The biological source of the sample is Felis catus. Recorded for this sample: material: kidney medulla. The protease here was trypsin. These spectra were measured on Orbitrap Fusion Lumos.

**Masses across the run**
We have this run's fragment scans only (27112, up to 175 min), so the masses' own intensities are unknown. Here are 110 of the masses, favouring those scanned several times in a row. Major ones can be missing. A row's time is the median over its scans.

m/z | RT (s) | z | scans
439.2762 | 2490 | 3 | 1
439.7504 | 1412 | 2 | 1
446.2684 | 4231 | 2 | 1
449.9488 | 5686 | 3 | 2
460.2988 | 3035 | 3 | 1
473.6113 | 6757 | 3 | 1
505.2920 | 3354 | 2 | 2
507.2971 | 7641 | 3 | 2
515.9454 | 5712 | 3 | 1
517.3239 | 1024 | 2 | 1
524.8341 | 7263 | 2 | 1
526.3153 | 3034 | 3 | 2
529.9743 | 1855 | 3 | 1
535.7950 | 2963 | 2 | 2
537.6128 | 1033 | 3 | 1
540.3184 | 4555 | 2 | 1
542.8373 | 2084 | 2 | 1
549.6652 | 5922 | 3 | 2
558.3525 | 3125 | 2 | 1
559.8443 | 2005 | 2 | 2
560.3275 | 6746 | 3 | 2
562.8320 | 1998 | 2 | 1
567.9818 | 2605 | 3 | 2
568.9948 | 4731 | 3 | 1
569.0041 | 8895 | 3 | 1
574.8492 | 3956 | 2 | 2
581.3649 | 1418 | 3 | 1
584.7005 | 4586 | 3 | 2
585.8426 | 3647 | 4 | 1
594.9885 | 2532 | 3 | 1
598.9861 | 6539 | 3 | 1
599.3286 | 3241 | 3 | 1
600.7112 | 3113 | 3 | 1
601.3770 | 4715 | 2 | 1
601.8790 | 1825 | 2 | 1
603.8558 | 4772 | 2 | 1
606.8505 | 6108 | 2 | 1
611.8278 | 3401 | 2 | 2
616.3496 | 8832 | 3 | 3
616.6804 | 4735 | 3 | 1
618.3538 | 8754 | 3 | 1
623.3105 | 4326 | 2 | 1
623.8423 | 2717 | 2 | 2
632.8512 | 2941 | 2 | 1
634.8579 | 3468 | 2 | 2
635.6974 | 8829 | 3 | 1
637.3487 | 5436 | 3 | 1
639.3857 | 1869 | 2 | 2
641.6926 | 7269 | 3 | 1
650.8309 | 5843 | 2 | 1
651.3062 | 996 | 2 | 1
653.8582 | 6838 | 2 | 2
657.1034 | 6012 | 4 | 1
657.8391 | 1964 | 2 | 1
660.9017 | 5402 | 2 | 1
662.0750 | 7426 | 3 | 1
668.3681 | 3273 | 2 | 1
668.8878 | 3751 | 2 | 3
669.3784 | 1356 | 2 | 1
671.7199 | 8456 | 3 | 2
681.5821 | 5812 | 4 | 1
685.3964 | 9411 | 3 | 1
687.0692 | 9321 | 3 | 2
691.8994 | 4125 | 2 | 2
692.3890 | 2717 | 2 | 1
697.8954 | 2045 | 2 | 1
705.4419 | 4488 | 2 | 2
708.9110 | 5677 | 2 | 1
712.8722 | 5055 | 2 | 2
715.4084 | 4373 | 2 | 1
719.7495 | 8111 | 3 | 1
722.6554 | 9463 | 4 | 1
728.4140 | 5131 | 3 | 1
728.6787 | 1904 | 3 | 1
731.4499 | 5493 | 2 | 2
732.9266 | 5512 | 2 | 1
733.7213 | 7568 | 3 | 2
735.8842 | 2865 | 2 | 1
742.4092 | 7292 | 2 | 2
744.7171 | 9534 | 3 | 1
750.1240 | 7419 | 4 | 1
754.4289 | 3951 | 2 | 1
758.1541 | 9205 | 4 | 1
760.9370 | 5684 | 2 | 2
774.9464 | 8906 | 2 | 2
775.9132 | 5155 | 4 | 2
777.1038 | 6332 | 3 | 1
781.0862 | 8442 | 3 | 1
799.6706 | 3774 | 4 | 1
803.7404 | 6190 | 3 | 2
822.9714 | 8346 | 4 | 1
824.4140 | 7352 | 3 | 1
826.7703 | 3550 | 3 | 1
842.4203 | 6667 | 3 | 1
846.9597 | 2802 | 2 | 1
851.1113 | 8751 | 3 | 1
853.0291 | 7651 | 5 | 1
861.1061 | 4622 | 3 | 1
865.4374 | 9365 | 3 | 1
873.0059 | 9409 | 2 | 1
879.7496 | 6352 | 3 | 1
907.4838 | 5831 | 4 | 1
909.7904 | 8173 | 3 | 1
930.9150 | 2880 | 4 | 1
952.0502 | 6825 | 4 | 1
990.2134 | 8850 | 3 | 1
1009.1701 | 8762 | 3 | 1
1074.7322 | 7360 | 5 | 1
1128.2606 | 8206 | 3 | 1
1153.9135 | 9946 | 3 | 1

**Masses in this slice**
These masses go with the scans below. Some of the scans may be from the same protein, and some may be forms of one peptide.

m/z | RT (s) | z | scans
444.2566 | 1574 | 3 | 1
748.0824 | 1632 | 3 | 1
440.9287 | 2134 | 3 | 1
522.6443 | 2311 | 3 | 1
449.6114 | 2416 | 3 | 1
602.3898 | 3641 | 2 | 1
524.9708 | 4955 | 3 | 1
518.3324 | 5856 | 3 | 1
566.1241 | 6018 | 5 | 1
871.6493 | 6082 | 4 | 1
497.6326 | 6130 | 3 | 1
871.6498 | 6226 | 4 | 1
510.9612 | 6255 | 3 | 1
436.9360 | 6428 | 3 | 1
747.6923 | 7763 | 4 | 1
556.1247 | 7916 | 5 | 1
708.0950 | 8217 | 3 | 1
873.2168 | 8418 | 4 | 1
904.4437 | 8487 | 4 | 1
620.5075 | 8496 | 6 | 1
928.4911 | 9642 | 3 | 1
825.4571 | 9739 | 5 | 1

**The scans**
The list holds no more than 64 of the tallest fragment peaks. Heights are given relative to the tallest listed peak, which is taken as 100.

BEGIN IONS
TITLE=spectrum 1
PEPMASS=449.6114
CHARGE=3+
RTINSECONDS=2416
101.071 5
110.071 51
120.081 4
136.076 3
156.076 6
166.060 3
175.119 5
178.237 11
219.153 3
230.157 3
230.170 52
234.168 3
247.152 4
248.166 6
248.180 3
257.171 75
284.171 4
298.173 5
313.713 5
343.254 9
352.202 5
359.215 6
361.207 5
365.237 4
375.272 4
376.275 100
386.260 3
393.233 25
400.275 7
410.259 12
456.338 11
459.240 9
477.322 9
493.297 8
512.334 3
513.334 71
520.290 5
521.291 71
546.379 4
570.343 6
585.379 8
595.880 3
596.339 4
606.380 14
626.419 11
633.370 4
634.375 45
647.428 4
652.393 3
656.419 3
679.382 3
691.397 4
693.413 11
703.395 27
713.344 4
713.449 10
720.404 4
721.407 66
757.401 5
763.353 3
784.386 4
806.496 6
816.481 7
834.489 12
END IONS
Candidates:
#1 [+229.1629]-YQLSIHK[+229.1629] | 99%
Protein: Sodium/potassium-transporting ATPase subunit alpha (ATP1A1, A0ABI8A2Q4)
Identified fragments: y1 at 376.275, y2 at 513.334, y2++ at 257.171, y3 at 626.419, y3++ at 313.713, y4 at 713.449, b1 at 393.233, b2 at 521.291, b3 at 634.375, b4 at 721.407, b5 at 834.489, b4-H2O at 703.395, b5-H2O at 816.481, a1 at 365.237, a2 at 493.297, a3 at 606.380, a4 at 693.413, a5 at 806.496, immonium Q at 101.071, immonium H at 110.071, immonium Y at 136.076, tag ion at 230.170

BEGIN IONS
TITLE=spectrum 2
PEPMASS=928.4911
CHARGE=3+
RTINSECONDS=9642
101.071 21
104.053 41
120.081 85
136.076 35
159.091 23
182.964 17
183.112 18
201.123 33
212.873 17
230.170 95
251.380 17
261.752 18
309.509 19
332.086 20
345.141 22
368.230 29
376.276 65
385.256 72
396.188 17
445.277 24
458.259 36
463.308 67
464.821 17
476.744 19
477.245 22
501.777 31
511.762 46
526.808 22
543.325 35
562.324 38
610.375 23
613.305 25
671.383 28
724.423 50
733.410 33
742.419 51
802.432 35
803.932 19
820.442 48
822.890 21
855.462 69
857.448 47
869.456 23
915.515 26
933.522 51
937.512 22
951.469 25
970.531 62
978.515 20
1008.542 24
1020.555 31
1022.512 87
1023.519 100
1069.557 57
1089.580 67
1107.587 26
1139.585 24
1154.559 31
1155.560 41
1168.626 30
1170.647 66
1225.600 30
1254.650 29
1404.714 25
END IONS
Candidates: no peptide assigned

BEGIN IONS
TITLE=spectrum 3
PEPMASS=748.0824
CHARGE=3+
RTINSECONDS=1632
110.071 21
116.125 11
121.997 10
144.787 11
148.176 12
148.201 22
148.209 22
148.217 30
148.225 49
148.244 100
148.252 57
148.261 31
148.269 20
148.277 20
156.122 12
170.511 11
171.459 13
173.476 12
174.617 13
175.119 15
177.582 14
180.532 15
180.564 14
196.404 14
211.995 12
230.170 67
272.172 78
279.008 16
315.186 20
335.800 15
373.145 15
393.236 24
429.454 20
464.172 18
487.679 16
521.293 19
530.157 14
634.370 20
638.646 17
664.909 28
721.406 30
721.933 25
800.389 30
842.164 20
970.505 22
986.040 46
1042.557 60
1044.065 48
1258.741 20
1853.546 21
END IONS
Relative to scan 1, this peptide measures about 895.41 Da heavier. The peaks in common include scan 1's b1, b2, b3 and b4.
Candidates:
#1 [+229.1629]-YQLSIHK[+229.1629]NPNTSEPR | 99%
Protein: Sodium/potassium-transporting ATPase subunit alpha (ATP1A1, A0ABI8A2Q4)
Identified fragments: y1 at 175.119, y2 at 272.172, y7 at 800.389, b1 at 393.236, b2 at 521.293, b3 at 634.370, b4 at 721.406, b7++ at 664.909, b8++ at 721.933, b13++ at 986.040, immonium H at 110.071, tag ion at 230.170

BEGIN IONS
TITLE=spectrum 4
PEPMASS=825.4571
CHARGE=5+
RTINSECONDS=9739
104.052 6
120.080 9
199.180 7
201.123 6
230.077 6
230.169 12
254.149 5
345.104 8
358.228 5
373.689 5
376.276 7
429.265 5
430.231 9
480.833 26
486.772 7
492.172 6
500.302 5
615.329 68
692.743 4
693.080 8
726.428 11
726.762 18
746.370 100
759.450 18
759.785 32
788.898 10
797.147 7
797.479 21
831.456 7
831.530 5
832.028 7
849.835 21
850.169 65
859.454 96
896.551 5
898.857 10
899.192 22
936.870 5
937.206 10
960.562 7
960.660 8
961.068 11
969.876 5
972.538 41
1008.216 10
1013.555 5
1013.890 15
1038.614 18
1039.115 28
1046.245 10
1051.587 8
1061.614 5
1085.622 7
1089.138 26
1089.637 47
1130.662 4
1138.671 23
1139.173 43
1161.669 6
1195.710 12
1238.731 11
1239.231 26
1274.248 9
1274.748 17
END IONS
Candidates:
#1 [+229.1629]-QAADMILLDDNFASIVTGVEEGRLIFDNLK[+229.1629]K[+229.1629] | 99%
Protein: Sodium/potassium-transporting ATPase subunit alpha (ATP1A1, A0ABI8A2Q4)
Identified fragments: y1 at 376.276, y4 at 960.660, y4++ at 480.833, y10++ at 831.530, y12++ at 960.562, y14++ at 1038.614, y14+++ at 692.743, y15++ at 1089.138, y15+++ at 726.428, y16++ at 1138.671, y16+++ at 759.450, y17+++ at 797.147, y18++ at 1238.731, y19++ at 1274.248, y19+++ at 849.835, y20+++ at 898.857, y21+++ at 936.870, y23+++ at 1013.555, b1 at 358.228, b2 at 429.265, b3 at 500.302, b4 at 615.329, b5 at 746.370, b6 at 859.454, b7 at 972.538, b8 at 1085.622, a6 at 831.456, internal SI at 201.123, internal DN at 230.077, internal DDN at 345.104, internal DDNF at 492.172, immonium M at 104.052, immonium F at 120.080, tag ion at 230.169, y14+++ 13C at 693.080, y15+++ 13C at 726.762, y16+++ 13C at 759.785, y10++ 13C at 832.028, y20+++ 13C at 899.192, y21+++ 13C at 937.206, y12++ 13C at 961.068, y23+++ 13C at 1013.890, y14++ 13C at 1039.115, y15++ 13C at 1089.637, y16++ 13C at 1139.173, y18++ 13C at 1239.231, y19++ 13C at 1274.748

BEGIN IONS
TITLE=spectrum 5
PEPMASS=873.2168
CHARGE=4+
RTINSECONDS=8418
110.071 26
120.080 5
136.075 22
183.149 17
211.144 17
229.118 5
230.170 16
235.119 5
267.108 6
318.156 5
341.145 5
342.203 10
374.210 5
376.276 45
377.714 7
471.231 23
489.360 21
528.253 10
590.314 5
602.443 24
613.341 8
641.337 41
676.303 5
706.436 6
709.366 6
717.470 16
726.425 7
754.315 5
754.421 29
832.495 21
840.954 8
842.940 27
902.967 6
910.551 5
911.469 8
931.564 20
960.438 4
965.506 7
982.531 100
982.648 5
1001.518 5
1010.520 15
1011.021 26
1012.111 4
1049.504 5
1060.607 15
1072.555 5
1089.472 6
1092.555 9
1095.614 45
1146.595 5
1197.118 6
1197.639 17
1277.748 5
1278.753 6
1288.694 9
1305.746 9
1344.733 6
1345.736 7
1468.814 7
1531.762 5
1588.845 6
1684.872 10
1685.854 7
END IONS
Candidates:
#1 [+229.1629]-QDGIILDLPLYPTHPQDFHEVDDLIK[+229.1629] | 90%
Protein: Phenazine biosynthesis like protein domain containing (PBLD, A0ABI7ZBV2)
Identified fragments: y1 at 376.276, y2 at 489.360, y3 at 602.443, y4 at 717.470, y5 at 832.495, y6 at 931.564, y7 at 1060.607, y9 at 1344.733, y12 at 1684.872, y12++ at 842.940, y13++ at 911.469, y15++ at 1010.520, y18++ at 1197.118, y15-H2O++ at 1001.518, internal PQD at 341.145, internal ILD at 342.203, internal PLY at 374.210, internal PTHPQD at 676.303, internal PLYPTH at 709.366, internal PQDFHE at 754.315, immonium H at 110.071, immonium F at 120.080, immonium Y at 136.075, tag ion at 230.170, y15++ 13C at 1011.021, y9 13C at 1345.736

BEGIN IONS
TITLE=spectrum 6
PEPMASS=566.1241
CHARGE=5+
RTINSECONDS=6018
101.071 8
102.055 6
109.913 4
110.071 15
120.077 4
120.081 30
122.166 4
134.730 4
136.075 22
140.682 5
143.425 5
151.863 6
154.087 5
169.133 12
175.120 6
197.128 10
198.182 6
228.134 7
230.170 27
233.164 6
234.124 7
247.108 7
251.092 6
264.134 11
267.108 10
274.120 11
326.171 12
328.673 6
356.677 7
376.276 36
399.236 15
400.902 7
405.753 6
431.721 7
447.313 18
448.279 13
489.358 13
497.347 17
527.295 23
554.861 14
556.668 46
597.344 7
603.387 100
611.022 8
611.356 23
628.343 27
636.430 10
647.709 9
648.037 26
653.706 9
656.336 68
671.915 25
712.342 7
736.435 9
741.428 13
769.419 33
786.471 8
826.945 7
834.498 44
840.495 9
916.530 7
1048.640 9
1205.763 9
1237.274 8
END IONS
Candidates:
#1 RELQELVQYPVEHPDK[+229.1629]FLK[+229.1629] | 99%
Protein: Transitional endoplasmic reticulum ATPase (VCP, A0ABI7XLY1)
Identified fragments: y1 at 376.276, y2 at 489.358, y3 at 636.430, y4++ at 497.347, y5++ at 554.861, y6 at 1205.763, y6++ at 603.387, y7++ at 671.915, y7+++ at 448.279, y8++ at 736.435, y10++ at 834.498, y10+++ at 556.668, y11+++ at 611.022, y12+++ at 653.706, b3 at 399.236, b4 at 527.295, b5 at 656.336, b5++ at 328.673, b6 at 769.419, a5 at 628.343, a6 at 741.428, internal PV-CO at 169.133, internal PV at 197.128, internal VQ at 228.134, internal EH at 267.108, internal PVE at 326.171, immonium Q at 101.071, immonium E at 102.055, immonium H at 110.071, immonium F at 120.081, immonium Y at 136.075, tag ion at 230.170

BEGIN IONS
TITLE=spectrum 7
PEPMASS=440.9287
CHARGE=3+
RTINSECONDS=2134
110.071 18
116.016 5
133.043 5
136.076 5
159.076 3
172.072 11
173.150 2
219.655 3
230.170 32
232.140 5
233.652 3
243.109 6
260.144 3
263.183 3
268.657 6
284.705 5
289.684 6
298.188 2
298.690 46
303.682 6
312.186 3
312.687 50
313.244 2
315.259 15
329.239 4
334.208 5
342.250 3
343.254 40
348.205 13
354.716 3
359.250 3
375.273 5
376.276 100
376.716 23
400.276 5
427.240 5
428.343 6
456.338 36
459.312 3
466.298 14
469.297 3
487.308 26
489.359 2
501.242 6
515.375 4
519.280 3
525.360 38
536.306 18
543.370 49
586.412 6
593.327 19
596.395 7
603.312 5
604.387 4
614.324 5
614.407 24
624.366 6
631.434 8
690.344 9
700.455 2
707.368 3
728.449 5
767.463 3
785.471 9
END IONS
Candidates:
#1 [+229.1629]-IISANGC[+57.0215]K[+229.1629] | 99%
Protein: Sodium/potassium-transporting ATPase subunit alpha (ATP1A1, A0ABI8A2Q4)
Identified fragments: y1 at 376.276, y2 at 536.306, y2++ at 268.657, y3 at 593.327, y4 at 707.368, b1 at 343.254, b2 at 456.338, b3 at 543.370, b4 at 614.407, b5 at 728.449, b6 at 785.471, y1-NH3 at 359.250, y2-NH3 at 519.280, y2-NH3++ at 260.144, y4-NH3 at 690.344, b3-H2O at 525.360, b4-H2O at 596.395, b6-H2O at 767.463, a1 at 315.259, a2 at 428.343, a3 at 515.375, a4 at 586.412, a5 at 700.455, internal SA at 159.076, internal NG at 172.072, internal ANG at 243.109, immonium C(cam) at 133.043, tag ion at 230.170

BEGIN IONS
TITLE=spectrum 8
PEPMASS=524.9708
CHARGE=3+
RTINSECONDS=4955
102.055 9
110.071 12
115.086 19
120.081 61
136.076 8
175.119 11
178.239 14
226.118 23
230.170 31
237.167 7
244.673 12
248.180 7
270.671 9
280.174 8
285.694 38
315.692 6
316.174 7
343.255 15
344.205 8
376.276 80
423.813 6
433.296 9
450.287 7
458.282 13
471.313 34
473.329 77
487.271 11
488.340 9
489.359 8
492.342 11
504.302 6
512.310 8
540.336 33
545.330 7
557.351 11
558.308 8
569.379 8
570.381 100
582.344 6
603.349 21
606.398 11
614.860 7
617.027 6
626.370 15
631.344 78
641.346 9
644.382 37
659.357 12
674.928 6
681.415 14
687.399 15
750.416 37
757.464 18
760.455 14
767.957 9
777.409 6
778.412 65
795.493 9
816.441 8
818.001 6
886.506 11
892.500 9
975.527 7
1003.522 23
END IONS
Candidates:
#1 [+229.1629]-LQC[+57.0215]FPQPPK[+229.1629] | 99%
Protein: Cytochrome P450 family 4 subfamily F member 3 (CYP4F3, A0ABI8AG90)
Identified fragments: y1 at 376.276, y2 at 473.329, y2++ at 237.167, y3 at 570.381, y3++ at 285.694, y5 at 795.493, b1 at 343.255, b2 at 471.313, b3 at 631.344, b4 at 778.412, b6 at 1003.522, y4-NH3 at 681.415, a3 at 603.349, a4 at 750.416, a6 at 975.527, internal PQ at 226.118, immonium F at 120.081, tag ion at 230.170

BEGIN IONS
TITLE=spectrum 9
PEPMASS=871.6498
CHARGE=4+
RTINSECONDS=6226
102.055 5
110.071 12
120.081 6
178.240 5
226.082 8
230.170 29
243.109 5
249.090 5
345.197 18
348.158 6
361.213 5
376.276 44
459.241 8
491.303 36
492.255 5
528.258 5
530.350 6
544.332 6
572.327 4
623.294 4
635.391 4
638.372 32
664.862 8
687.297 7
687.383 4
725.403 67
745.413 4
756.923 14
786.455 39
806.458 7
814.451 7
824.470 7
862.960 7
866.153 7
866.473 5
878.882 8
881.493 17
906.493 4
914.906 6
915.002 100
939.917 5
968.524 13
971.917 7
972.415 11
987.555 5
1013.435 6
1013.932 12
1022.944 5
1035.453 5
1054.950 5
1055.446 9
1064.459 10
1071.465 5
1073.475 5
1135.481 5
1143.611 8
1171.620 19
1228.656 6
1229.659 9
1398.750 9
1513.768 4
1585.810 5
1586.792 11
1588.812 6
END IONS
Candidates:
#1 M[+15.9949]TVAHMWFDNQIHEADTTENQSGVSFDK[+229.1629] | 85%
#2 something else | 15%
Protein: Sodium/potassium-transporting ATPase subunit alpha (ATP1A1, A0ABI8A2Q4)
Identified fragments: y1 at 376.276, y2 at 491.303, y3 at 638.372, y4 at 725.403, y5 at 824.470, y6 at 881.493, y7 at 968.524, b2 at 249.090, b3 at 348.158, b6 at 687.297, b14++ at 878.882, b16++ at 971.917, y5-H2O at 806.458, b5-CH4SO at 492.255, b6-CH4SO at 623.294, b9-CH4SO at 1071.465, b17-H2O++ at 1013.435, b17-NH3++ at 1013.932, b18-NH3++ at 1064.459, internal NQ at 243.109, immonium E at 102.055, immonium H at 110.071, immonium F at 120.081, tag ion at 230.170, b16++ 13C at 972.415

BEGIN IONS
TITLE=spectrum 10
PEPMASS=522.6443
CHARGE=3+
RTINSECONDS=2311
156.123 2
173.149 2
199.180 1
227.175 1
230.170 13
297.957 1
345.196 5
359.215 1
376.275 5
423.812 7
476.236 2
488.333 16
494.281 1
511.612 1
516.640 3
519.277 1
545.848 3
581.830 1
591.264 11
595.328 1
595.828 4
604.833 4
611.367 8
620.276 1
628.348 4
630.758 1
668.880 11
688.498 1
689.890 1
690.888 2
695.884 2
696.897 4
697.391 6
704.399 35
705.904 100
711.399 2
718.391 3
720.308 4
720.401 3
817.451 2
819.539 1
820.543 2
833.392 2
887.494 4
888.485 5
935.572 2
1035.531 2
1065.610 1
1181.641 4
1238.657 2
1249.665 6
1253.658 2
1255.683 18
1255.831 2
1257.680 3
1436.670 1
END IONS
Candidates:
#1 [+229.1629]-DMDELK[+229.1629]K[+229.1629] | 99%
Protein: Sodium/potassium-transporting ATPase subunit alpha (ATP1A1, A0ABI8A2Q4)
Identified fragments: y1 at 376.275, y3++ at 423.812, y4++ at 488.333, y5++ at 545.848, y6++ at 611.367, b1 at 345.196, b2 at 476.236, b3 at 591.264, b4 at 720.308, b5 at 833.392, b6++ at 595.828, parent-H2O+++ at 516.640, tag ion at 230.170

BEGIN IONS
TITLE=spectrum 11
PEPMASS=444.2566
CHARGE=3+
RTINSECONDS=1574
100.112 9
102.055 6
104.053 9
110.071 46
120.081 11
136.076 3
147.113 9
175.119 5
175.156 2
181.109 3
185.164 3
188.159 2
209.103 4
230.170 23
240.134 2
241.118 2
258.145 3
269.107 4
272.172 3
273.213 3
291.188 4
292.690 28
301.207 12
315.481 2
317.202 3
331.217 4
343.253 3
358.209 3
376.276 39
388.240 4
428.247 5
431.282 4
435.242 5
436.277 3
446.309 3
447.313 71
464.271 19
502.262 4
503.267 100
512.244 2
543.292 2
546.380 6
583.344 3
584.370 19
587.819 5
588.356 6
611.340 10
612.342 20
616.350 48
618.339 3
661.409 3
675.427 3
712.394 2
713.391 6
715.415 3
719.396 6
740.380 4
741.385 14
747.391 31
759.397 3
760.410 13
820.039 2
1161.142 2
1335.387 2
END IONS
Candidates:
#1 [+229.1629]-SADIMHAK[+229.1629] | 99%
Protein: a variant or close relative of Cytochrome P450 family 4 subfamily F member 3 (CYP4F3, A0ABI8AG90)
Identified fragments: y1 at 376.276, y2 at 447.313, y3 at 584.370, y3++ at 292.690, y4 at 715.415, y4++ at 358.209, b1 at 317.202, b2 at 388.240, b3 at 503.267, b4 at 616.350, b5 at 747.391, a4 at 588.356, a5 at 719.396, internal HA-CO at 181.109, internal HA at 209.103, internal MH at 269.107, immonium M at 104.053, immonium H at 110.071, tag ion at 230.170

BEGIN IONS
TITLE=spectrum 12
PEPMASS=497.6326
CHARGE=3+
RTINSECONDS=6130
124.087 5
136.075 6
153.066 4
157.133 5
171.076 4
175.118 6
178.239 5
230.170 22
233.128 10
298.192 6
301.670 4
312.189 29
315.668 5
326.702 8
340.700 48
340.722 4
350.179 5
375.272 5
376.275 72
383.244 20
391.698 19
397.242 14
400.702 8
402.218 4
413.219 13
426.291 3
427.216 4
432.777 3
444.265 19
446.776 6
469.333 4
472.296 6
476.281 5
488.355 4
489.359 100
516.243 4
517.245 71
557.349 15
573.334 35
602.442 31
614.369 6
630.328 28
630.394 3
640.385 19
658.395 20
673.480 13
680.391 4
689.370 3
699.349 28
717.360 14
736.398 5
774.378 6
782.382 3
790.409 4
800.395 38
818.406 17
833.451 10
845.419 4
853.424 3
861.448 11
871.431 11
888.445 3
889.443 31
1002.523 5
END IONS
Candidates:
#1 [+229.1629]-GDDLSTAILK[+229.1629] | 99%
Protein: Transitional endoplasmic reticulum ATPase (VCP, A0ABI7XLY1)
Identified fragments: y1 at 376.275, y2 at 489.359, y3 at 602.442, y4 at 673.480, b2 at 402.218, b3 at 517.245, b4 at 630.328, b5 at 717.360, b6 at 818.406, b7 at 889.443, b8 at 1002.523, b5-H2O at 699.349, b6-H2O at 800.395, b7-H2O at 871.431, a5 at 689.370, a6 at 790.409, a7 at 861.448, tag ion at 230.170
Probably co-isolated: [+229.1629]-VDLTPYPTISR, 3+, precursor 497.62. Ions: y1 at 175.118, b2 at 444.265, y4 at 476.281, b3 at 557.349, y5 at 573.334, b4 at 658.395, y6 at 736.398, y7 at 833.451

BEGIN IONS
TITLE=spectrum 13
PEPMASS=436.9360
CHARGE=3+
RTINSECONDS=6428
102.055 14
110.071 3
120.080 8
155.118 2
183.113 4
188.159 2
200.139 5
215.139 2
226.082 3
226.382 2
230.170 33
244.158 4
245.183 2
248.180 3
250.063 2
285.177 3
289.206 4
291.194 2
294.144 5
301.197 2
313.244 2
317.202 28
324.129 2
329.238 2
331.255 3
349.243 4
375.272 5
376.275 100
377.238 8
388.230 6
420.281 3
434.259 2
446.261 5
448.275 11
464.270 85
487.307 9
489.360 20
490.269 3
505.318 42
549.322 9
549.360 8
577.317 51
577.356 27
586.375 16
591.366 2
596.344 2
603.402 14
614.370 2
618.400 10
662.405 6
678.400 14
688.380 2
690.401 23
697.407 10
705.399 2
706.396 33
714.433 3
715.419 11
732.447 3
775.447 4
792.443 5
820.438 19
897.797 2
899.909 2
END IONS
Candidates:
#1 [+229.1629]-SFLENLK[+229.1629] | 99%
Protein: Phenazine biosynthesis like protein domain containing (PBLD, A0ABI7ZBV2)
Identified fragments: y1 at 376.275, y2 at 489.360, y2++ at 245.183, y3 at 603.402, y4 at 732.447, b1 at 317.202, b2 at 464.270, b3 at 577.356, b4 at 706.396, b5 at 820.438, y3-NH3 at 586.375, y4-H2O at 714.433, y4-NH3 at 715.419, b2-H2O at 446.261, b4-H2O at 688.380, a1 at 289.206, a3 at 549.360, a4 at 678.400, a5 at 792.443, immonium E at 102.055, immonium F at 120.080, tag ion at 230.170

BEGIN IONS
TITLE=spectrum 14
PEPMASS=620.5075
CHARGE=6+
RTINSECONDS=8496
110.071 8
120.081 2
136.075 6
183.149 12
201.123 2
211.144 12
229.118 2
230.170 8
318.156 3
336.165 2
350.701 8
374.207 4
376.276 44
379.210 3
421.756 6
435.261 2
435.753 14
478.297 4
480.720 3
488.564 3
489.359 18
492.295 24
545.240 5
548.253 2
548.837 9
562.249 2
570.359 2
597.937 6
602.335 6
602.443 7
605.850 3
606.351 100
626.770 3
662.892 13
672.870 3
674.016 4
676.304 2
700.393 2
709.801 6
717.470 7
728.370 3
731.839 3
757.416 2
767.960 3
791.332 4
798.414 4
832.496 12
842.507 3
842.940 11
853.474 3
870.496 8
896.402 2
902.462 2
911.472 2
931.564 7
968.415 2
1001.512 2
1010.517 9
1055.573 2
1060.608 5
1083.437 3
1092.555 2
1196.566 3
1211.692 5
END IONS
Candidates:
#1 [+229.1629]-RAQDGIILDLPLYPTHPQDFHEVDDLIK[+229.1629] isolated at M+1 | 99%
Protein: Phenazine biosynthesis like protein domain containing (PBLD, A0ABI7ZBV2)
Identified fragments: y1 at 376.276, y2 at 489.359, y3 at 602.443, y4 at 717.470, y5 at 832.496, y6 at 931.564, y7 at 1060.608, y9++ at 672.870, y12++ at 842.940, y13++ at 911.472, y15++ at 1010.517, y15+++ at 674.016, y16+++ at 728.370, y18+++ at 798.414, b4 at 700.393, b4++ at 350.701, b5 at 757.416, b5++ at 379.210, b6 at 870.496, b6++ at 435.753, b7++ at 492.295, b8++ at 548.837, b9 at 1211.692, b9++ at 606.351, b10++ at 662.892, b12++ at 767.960, y13-H2O++ at 902.462, y15-H2O++ at 1001.512, b6-NH3 at 853.474, a6 at 842.507, internal LP-CO at 183.149, internal LD-CO at 201.123, internal LP at 211.144, internal LD at 229.118, internal PTH-H2O at 318.156, internal PTH at 336.165, internal PLY at 374.207, internal PTHPQD at 676.304, immonium H at 110.071, immonium F at 120.081, immonium Y at 136.075, tag ion at 230.170

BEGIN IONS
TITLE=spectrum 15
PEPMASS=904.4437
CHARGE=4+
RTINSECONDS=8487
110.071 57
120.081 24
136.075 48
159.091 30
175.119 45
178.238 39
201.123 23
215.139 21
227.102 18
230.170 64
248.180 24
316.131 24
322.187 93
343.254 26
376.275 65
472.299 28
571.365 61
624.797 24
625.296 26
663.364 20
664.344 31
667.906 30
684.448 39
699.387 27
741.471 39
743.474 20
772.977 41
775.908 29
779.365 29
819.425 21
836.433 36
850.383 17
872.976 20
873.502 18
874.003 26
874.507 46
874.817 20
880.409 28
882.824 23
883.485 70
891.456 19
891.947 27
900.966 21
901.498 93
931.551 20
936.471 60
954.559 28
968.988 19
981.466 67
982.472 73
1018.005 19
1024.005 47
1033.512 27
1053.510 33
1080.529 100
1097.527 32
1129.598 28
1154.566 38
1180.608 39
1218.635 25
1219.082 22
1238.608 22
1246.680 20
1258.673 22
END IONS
Candidates:
#1 [+229.1629]-LEVLGC[+57.0215]PMSPVHSYYTQNEVVTTDNLDFR isolated at M+1 | 98%
Protein: AE binding protein 1 (AEBP1, A0ABI7XDB0)
Identified fragments: y1 at 175.119, y2 at 322.187, y5 at 664.344, y6 at 779.365, y7 at 880.409, y8 at 981.466, y9 at 1080.529, b1 at 343.254, b2 at 472.299, b3 at 571.365, b4 at 684.448, b5 at 741.471, b6 at 901.498, b8 at 1129.598, b6-H2O at 883.485, b14-H2O++ at 891.456, a6 at 873.502, internal VT at 201.123, internal PMS at 316.131, immonium H at 110.071, immonium F at 120.081, immonium Y at 136.075, tag ion at 230.170, a6 13C at 874.507, y8 13C at 982.472

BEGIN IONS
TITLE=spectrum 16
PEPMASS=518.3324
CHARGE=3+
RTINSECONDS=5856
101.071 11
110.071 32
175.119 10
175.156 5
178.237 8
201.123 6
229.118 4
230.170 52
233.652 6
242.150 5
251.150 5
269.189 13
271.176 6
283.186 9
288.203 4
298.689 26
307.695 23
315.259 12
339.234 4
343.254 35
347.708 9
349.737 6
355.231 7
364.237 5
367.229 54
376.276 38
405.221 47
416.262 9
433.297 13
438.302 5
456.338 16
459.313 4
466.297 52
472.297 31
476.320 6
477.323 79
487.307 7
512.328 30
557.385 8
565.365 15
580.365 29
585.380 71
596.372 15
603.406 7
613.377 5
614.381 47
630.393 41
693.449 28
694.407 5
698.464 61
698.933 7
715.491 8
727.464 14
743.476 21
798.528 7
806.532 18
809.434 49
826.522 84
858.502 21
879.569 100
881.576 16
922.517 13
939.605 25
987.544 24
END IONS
Candidates:
#1 [+229.1629]-LEILQIHTK[+229.1629] | 99%
Protein: Transitional endoplasmic reticulum ATPase (VCP, A0ABI7XLY1)
Identified fragments: y1 at 376.276, y2 at 477.323, y3 at 614.381, y3++ at 307.695, y4 at 727.464, y4++ at 364.237, b1 at 343.254, b2 at 472.297, b3 at 585.380, b4 at 698.464, b5 at 826.522, b6 at 939.605, y2-H2O at 459.313, y3-H2O at 596.372, y3-H2O++ at 298.689, y4-H2O++ at 355.231, a1 at 315.259, a3 at 557.385, a5 at 798.528, parent-H2O+++ at 512.328, internal LQ at 242.150, internal IH at 251.150, immonium Q at 101.071, immonium H at 110.071, tag ion at 230.170
Probably co-isolated: [+229.1629]-HVVEDLITQIR, 3+, precursor 517.97. Ions: y1 at 175.119, y2 at 288.203, y3 at 416.262, b2 at 466.297, b3 at 565.365, y5 at 630.393, b4 at 694.407, y6 at 743.476, b5 at 809.434, y7 at 858.502, b6 at 922.517, y8 at 987.544

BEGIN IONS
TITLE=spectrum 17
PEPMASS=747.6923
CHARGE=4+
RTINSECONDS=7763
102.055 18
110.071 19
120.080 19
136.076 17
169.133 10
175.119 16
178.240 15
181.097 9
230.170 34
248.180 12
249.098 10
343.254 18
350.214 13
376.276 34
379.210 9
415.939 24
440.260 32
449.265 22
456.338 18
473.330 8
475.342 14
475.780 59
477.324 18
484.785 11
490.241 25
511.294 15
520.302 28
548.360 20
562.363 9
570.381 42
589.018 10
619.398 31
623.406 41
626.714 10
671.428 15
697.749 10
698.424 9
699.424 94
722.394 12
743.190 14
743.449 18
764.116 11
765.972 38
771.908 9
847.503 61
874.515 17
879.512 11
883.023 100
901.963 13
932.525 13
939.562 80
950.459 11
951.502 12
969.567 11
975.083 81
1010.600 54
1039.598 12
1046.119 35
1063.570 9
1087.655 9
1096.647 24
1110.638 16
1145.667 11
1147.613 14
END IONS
Candidates:
#1 [+229.1629]-IINEPTAAAIAYGLDK[+229.1629]K[+229.1629]VGAER | 99%
Protein: Heat shock protein family A (Hsp70) member 8 (HSPA8, A0ABI7YYV4)
Identified fragments: y1 at 175.119, y7++ at 623.406, y7+++ at 415.939, y10++ at 765.972, y11++ at 847.503, y12++ at 883.023, y12+++ at 589.018, y13++ at 939.562, y13+++ at 626.714, y14++ at 975.083, y15++ at 1010.600, y16++ at 1046.119, y16+++ at 697.749, y17++ at 1096.647, b1 at 343.254, b2 at 456.338, b3 at 570.381, b4 at 699.424, b8 at 1039.598, b9 at 1110.638, y12-NH3++ at 874.515, b6-H2O at 879.512, a4 at 671.428, parent-H2O++++ at 743.190, immonium E at 102.055, immonium Y at 136.076, tag ion at 230.170

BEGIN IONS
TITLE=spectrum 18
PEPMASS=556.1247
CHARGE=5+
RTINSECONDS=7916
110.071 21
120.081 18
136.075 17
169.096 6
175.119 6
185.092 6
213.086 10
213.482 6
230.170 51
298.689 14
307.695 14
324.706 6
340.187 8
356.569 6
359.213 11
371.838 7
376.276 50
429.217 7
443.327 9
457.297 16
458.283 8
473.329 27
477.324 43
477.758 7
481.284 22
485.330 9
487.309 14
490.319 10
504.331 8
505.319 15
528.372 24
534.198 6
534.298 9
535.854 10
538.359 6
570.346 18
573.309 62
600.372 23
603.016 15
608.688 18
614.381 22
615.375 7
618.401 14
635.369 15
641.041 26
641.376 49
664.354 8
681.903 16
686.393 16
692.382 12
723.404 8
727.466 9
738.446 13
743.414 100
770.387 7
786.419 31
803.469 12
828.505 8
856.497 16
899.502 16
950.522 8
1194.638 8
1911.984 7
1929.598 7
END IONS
Relative to scan 16, this peptide measures about 1223.61 Da heavier. Recurring here: scan 16's y1, y2, y3, y3++ and y4.
Candidates:
#1 [+229.1629]-EVDIGIPDATGRLEILQIHTK[+229.1629] | 99%
Protein: Transitional endoplasmic reticulum ATPase (VCP, A0ABI7XLY1)
Identified fragments: y1 at 376.276, y2 at 477.324, y3 at 614.381, y3++ at 307.695, y4 at 727.466, y13+++ at 570.346, y14+++ at 608.688, y15+++ at 641.041, b1 at 359.213, b2 at 458.283, b3 at 573.309, b4 at 686.393, b5 at 743.414, b6 at 856.497, y3-H2O++ at 298.689, a6 at 828.505, internal PD-CO at 185.092, internal PD at 213.086, immonium H at 110.071, tag ion at 230.170, y15+++ 13C at 641.376

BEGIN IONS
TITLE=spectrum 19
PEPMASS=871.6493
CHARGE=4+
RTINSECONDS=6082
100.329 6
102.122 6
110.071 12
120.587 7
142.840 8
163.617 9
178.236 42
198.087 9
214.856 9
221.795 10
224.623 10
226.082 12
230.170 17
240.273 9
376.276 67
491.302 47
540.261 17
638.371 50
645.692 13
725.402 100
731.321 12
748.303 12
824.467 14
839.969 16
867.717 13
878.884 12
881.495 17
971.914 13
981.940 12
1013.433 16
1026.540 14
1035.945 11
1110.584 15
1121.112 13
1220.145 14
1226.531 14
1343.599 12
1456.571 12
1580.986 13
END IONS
The same precursor as scan 9, but 2 min earlier. A modification may sit on another residue here, which would move the fragments between the two sites. The peaks in common include scan 9's b14++, b16++, y1, y2, y3, y4, y5 and y6.
Candidates:
#1 MTVAHM[+15.9949]WFDNQIHEADTTENQSGVSFDK[+229.1629] | 75%
#2 M[+15.9949]TVAHMWFDNQIHEADTTENQSGVSFDK[+229.1629] | 10%
Positional isomers that this scan does not fully resolve.
Protein: Sodium/potassium-transporting ATPase subunit alpha (ATP1A1, A0ABI8A2Q4)
Identified fragments under the best match: y1 at 376.276, y2 at 491.302, y3 at 638.371, y4 at 725.402, y5 at 824.467, y6 at 881.495, b5 at 540.261, b14++ at 878.884, b16++ at 971.914, b17-H2O++ at 1013.433, immonium H at 110.071, tag ion at 230.170

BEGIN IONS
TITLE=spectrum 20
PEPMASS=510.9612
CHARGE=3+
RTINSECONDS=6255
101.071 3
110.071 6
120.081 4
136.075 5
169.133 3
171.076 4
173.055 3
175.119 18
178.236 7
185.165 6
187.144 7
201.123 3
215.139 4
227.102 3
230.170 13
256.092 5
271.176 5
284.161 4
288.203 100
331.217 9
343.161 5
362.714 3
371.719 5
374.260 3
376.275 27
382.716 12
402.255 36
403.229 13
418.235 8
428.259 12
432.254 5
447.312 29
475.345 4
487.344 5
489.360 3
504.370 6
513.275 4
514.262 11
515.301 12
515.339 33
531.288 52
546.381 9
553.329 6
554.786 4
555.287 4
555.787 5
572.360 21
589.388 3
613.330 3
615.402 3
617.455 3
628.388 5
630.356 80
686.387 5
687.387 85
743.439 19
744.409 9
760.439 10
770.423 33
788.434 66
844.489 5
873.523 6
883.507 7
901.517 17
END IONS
Candidates:
#1 [+229.1629]-TAIGDTLVQDIR | 99%
Protein: Phenazine biosynthesis like protein domain containing (PBLD, A0ABI7ZBV2)
Identified fragments: y1 at 175.119, y2 at 288.203, y3 at 403.229, y4 at 531.288, y5 at 630.356, y6 at 743.439, y7 at 844.489, b1 at 331.217, b2 at 402.255, b3 at 515.339, b4 at 572.360, b5 at 687.387, b6 at 788.434, b7 at 901.517, y2-NH3 at 271.176, y4-H2O at 513.275, y4-NH3 at 514.262, y5-NH3 at 613.330, b6-H2O at 770.423, b7-H2O at 883.507, a2 at 374.260, a3 at 487.344, a6 at 760.439, a7 at 873.523, internal GD at 173.055, internal TL-CO at 187.144, internal TL at 215.139, internal VQD at 343.161, immonium Q at 101.071, tag ion at 230.170

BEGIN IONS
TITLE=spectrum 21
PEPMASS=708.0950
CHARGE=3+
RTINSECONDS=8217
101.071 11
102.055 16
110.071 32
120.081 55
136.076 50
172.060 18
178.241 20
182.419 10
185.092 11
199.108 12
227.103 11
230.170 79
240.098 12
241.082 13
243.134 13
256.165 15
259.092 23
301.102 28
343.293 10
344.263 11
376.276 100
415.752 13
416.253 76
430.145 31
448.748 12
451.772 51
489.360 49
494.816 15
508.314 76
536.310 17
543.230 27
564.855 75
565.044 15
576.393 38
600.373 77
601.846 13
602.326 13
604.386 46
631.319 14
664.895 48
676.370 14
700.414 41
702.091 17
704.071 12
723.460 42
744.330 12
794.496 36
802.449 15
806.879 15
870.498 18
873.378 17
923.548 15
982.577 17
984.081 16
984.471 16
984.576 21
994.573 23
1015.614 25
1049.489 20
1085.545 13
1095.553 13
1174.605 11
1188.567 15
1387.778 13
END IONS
Candidates:
#1 [+229.1629]-EK[+229.1629]DALLAEAFSLK[+229.1629] | 99%
Protein: Myosin XVIIIA (MYO18A, A0ABI8AK07)
Identified fragments: y1 at 376.276, y2 at 489.360, y3 at 576.393, y4 at 723.460, y5 at 794.496, y6 at 923.548, y7 at 994.573, b3++ at 416.253, b4++ at 451.772, b5 at 1015.614, b5++ at 508.314, b6++ at 564.855, b7++ at 600.373, b8++ at 664.895, b9++ at 700.414, parent-H2O+++ at 702.091, immonium E at 102.055, immonium F at 120.081, tag ion at 230.170

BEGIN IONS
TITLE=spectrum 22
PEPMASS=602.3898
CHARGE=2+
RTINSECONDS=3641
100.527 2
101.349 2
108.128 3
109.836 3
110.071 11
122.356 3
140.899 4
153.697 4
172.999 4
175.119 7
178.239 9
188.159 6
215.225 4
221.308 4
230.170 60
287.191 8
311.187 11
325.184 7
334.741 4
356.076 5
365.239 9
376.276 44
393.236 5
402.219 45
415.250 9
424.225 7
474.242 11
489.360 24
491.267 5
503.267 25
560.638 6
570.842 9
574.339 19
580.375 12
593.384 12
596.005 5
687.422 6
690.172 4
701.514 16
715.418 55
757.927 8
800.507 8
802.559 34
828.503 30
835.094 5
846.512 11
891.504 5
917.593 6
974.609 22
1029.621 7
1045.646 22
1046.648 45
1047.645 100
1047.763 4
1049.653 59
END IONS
Candidates:
#1 [+229.1629]-GDTVLLK[+229.1629] | 95%
Protein: Transitional endoplasmic reticulum ATPase (VCP, A0ABI7XLY1)
Identified fragments: y1 at 376.276, y2 at 489.360, y4 at 701.514, y5 at 802.559, y6 at 917.593, b1 at 287.191, b2 at 402.219, b3 at 503.267, b5 at 715.418, b6 at 828.503, a5 at 687.422, a6 at 800.507, parent-H2O++ at 593.384, tag ion at 230.170

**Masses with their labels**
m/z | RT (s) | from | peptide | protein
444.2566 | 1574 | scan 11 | [+229.1629]-SADIMHAK[+229.1629] | a variant or close relative of CYP4F3
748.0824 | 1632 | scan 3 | [+229.1629]-YQLSIHK[+229.1629]NPNTSEPR | ATP1A1
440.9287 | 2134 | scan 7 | [+229.1629]-IISANGC[+57.0215]K[+229.1629] | ATP1A1
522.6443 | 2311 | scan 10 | [+229.1629]-DMDELK[+229.1629]K[+229.1629] | ATP1A1
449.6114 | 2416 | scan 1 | [+229.1629]-YQLSIHK[+229.1629] | ATP1A1
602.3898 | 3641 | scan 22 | [+229.1629]-GDTVLLK[+229.1629] | VCP
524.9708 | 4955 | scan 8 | [+229.1629]-LQC[+57.0215]FPQPPK[+229.1629] | CYP4F3
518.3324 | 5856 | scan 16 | [+229.1629]-LEILQIHTK[+229.1629] | VCP
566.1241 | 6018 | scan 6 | RELQELVQYPVEHPDK[+229.1629]FLK[+229.1629] | VCP
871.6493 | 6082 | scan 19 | MTVAHM[+15.9949]WFDNQIHEADTTENQSGVSFDK[+229.1629] (site uncertain) | ATP1A1
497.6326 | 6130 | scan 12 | [+229.1629]-GDDLSTAILK[+229.1629] | VCP
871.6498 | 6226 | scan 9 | M[+15.9949]TVAHMWFDNQIHEADTTENQSGVSFDK[+229.1629] | ATP1A1
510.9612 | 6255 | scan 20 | [+229.1629]-TAIGDTLVQDIR | PBLD
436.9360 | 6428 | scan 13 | [+229.1629]-SFLENLK[+229.1629] | PBLD
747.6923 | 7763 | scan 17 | [+229.1629]-IINEPTAAAIAYGLDK[+229.1629]K[+229.1629]VGAER | HSPA8
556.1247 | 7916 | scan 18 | [+229.1629]-EVDIGIPDATGRLEILQIHTK[+229.1629] | VCP
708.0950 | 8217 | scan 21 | [+229.1629]-EK[+229.1629]DALLAEAFSLK[+229.1629] | MYO18A
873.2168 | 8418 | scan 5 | [+229.1629]-QDGIILDLPLYPTHPQDFHEVDDLIK[+229.1629] | PBLD
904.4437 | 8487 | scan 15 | [+229.1629]-LEVLGC[+57.0215]PMSPVHSYYTQNEVVTTDNLDFR isolated at M+1 | AEBP1
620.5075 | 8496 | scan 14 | [+229.1629]-RAQDGIILDLPLYPTHPQDFHEVDDLIK[+229.1629] isolated at M+1 | PBLD
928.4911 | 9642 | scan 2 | no label | -
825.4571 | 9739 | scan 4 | [+229.1629]-QAADMILLDDNFASIVTGVEEGRLIFDNLK[+229.1629]K[+229.1629] | ATP1A1

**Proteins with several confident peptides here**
- Scans 1, 3, 4, 7, 9, 10 and 19: 6 peptides of Sodium/potassium-transporting ATPase subunit alpha (ATP1A1, A0ABI8A2Q4). These scans cover residues 61-67, 235-242, 416-443, 518-532 and 774-804 of its 1075 residues.
- Scans 5, 13, 14 and 20: 4 peptides of Phenazine biosynthesis like protein domain containing (PBLD, A0ABI7ZBV2). These scans cover residues 114-153 and 172-178 of its 288 residues.
- Scans 6, 12, 16, 18 and 22: 5 peptides of Transitional endoplasmic reticulum ATPase (VCP, A0ABI7XLY1). These scans cover residues 9-18, 54-60, 366-386 and 487-505 of its 726 residues.
- Scans 8 and 11: 2 peptides of Cytochrome P450 family 4 subfamily F member 3 (CYP4F3, A0ABI8AG90) or of its close relatives.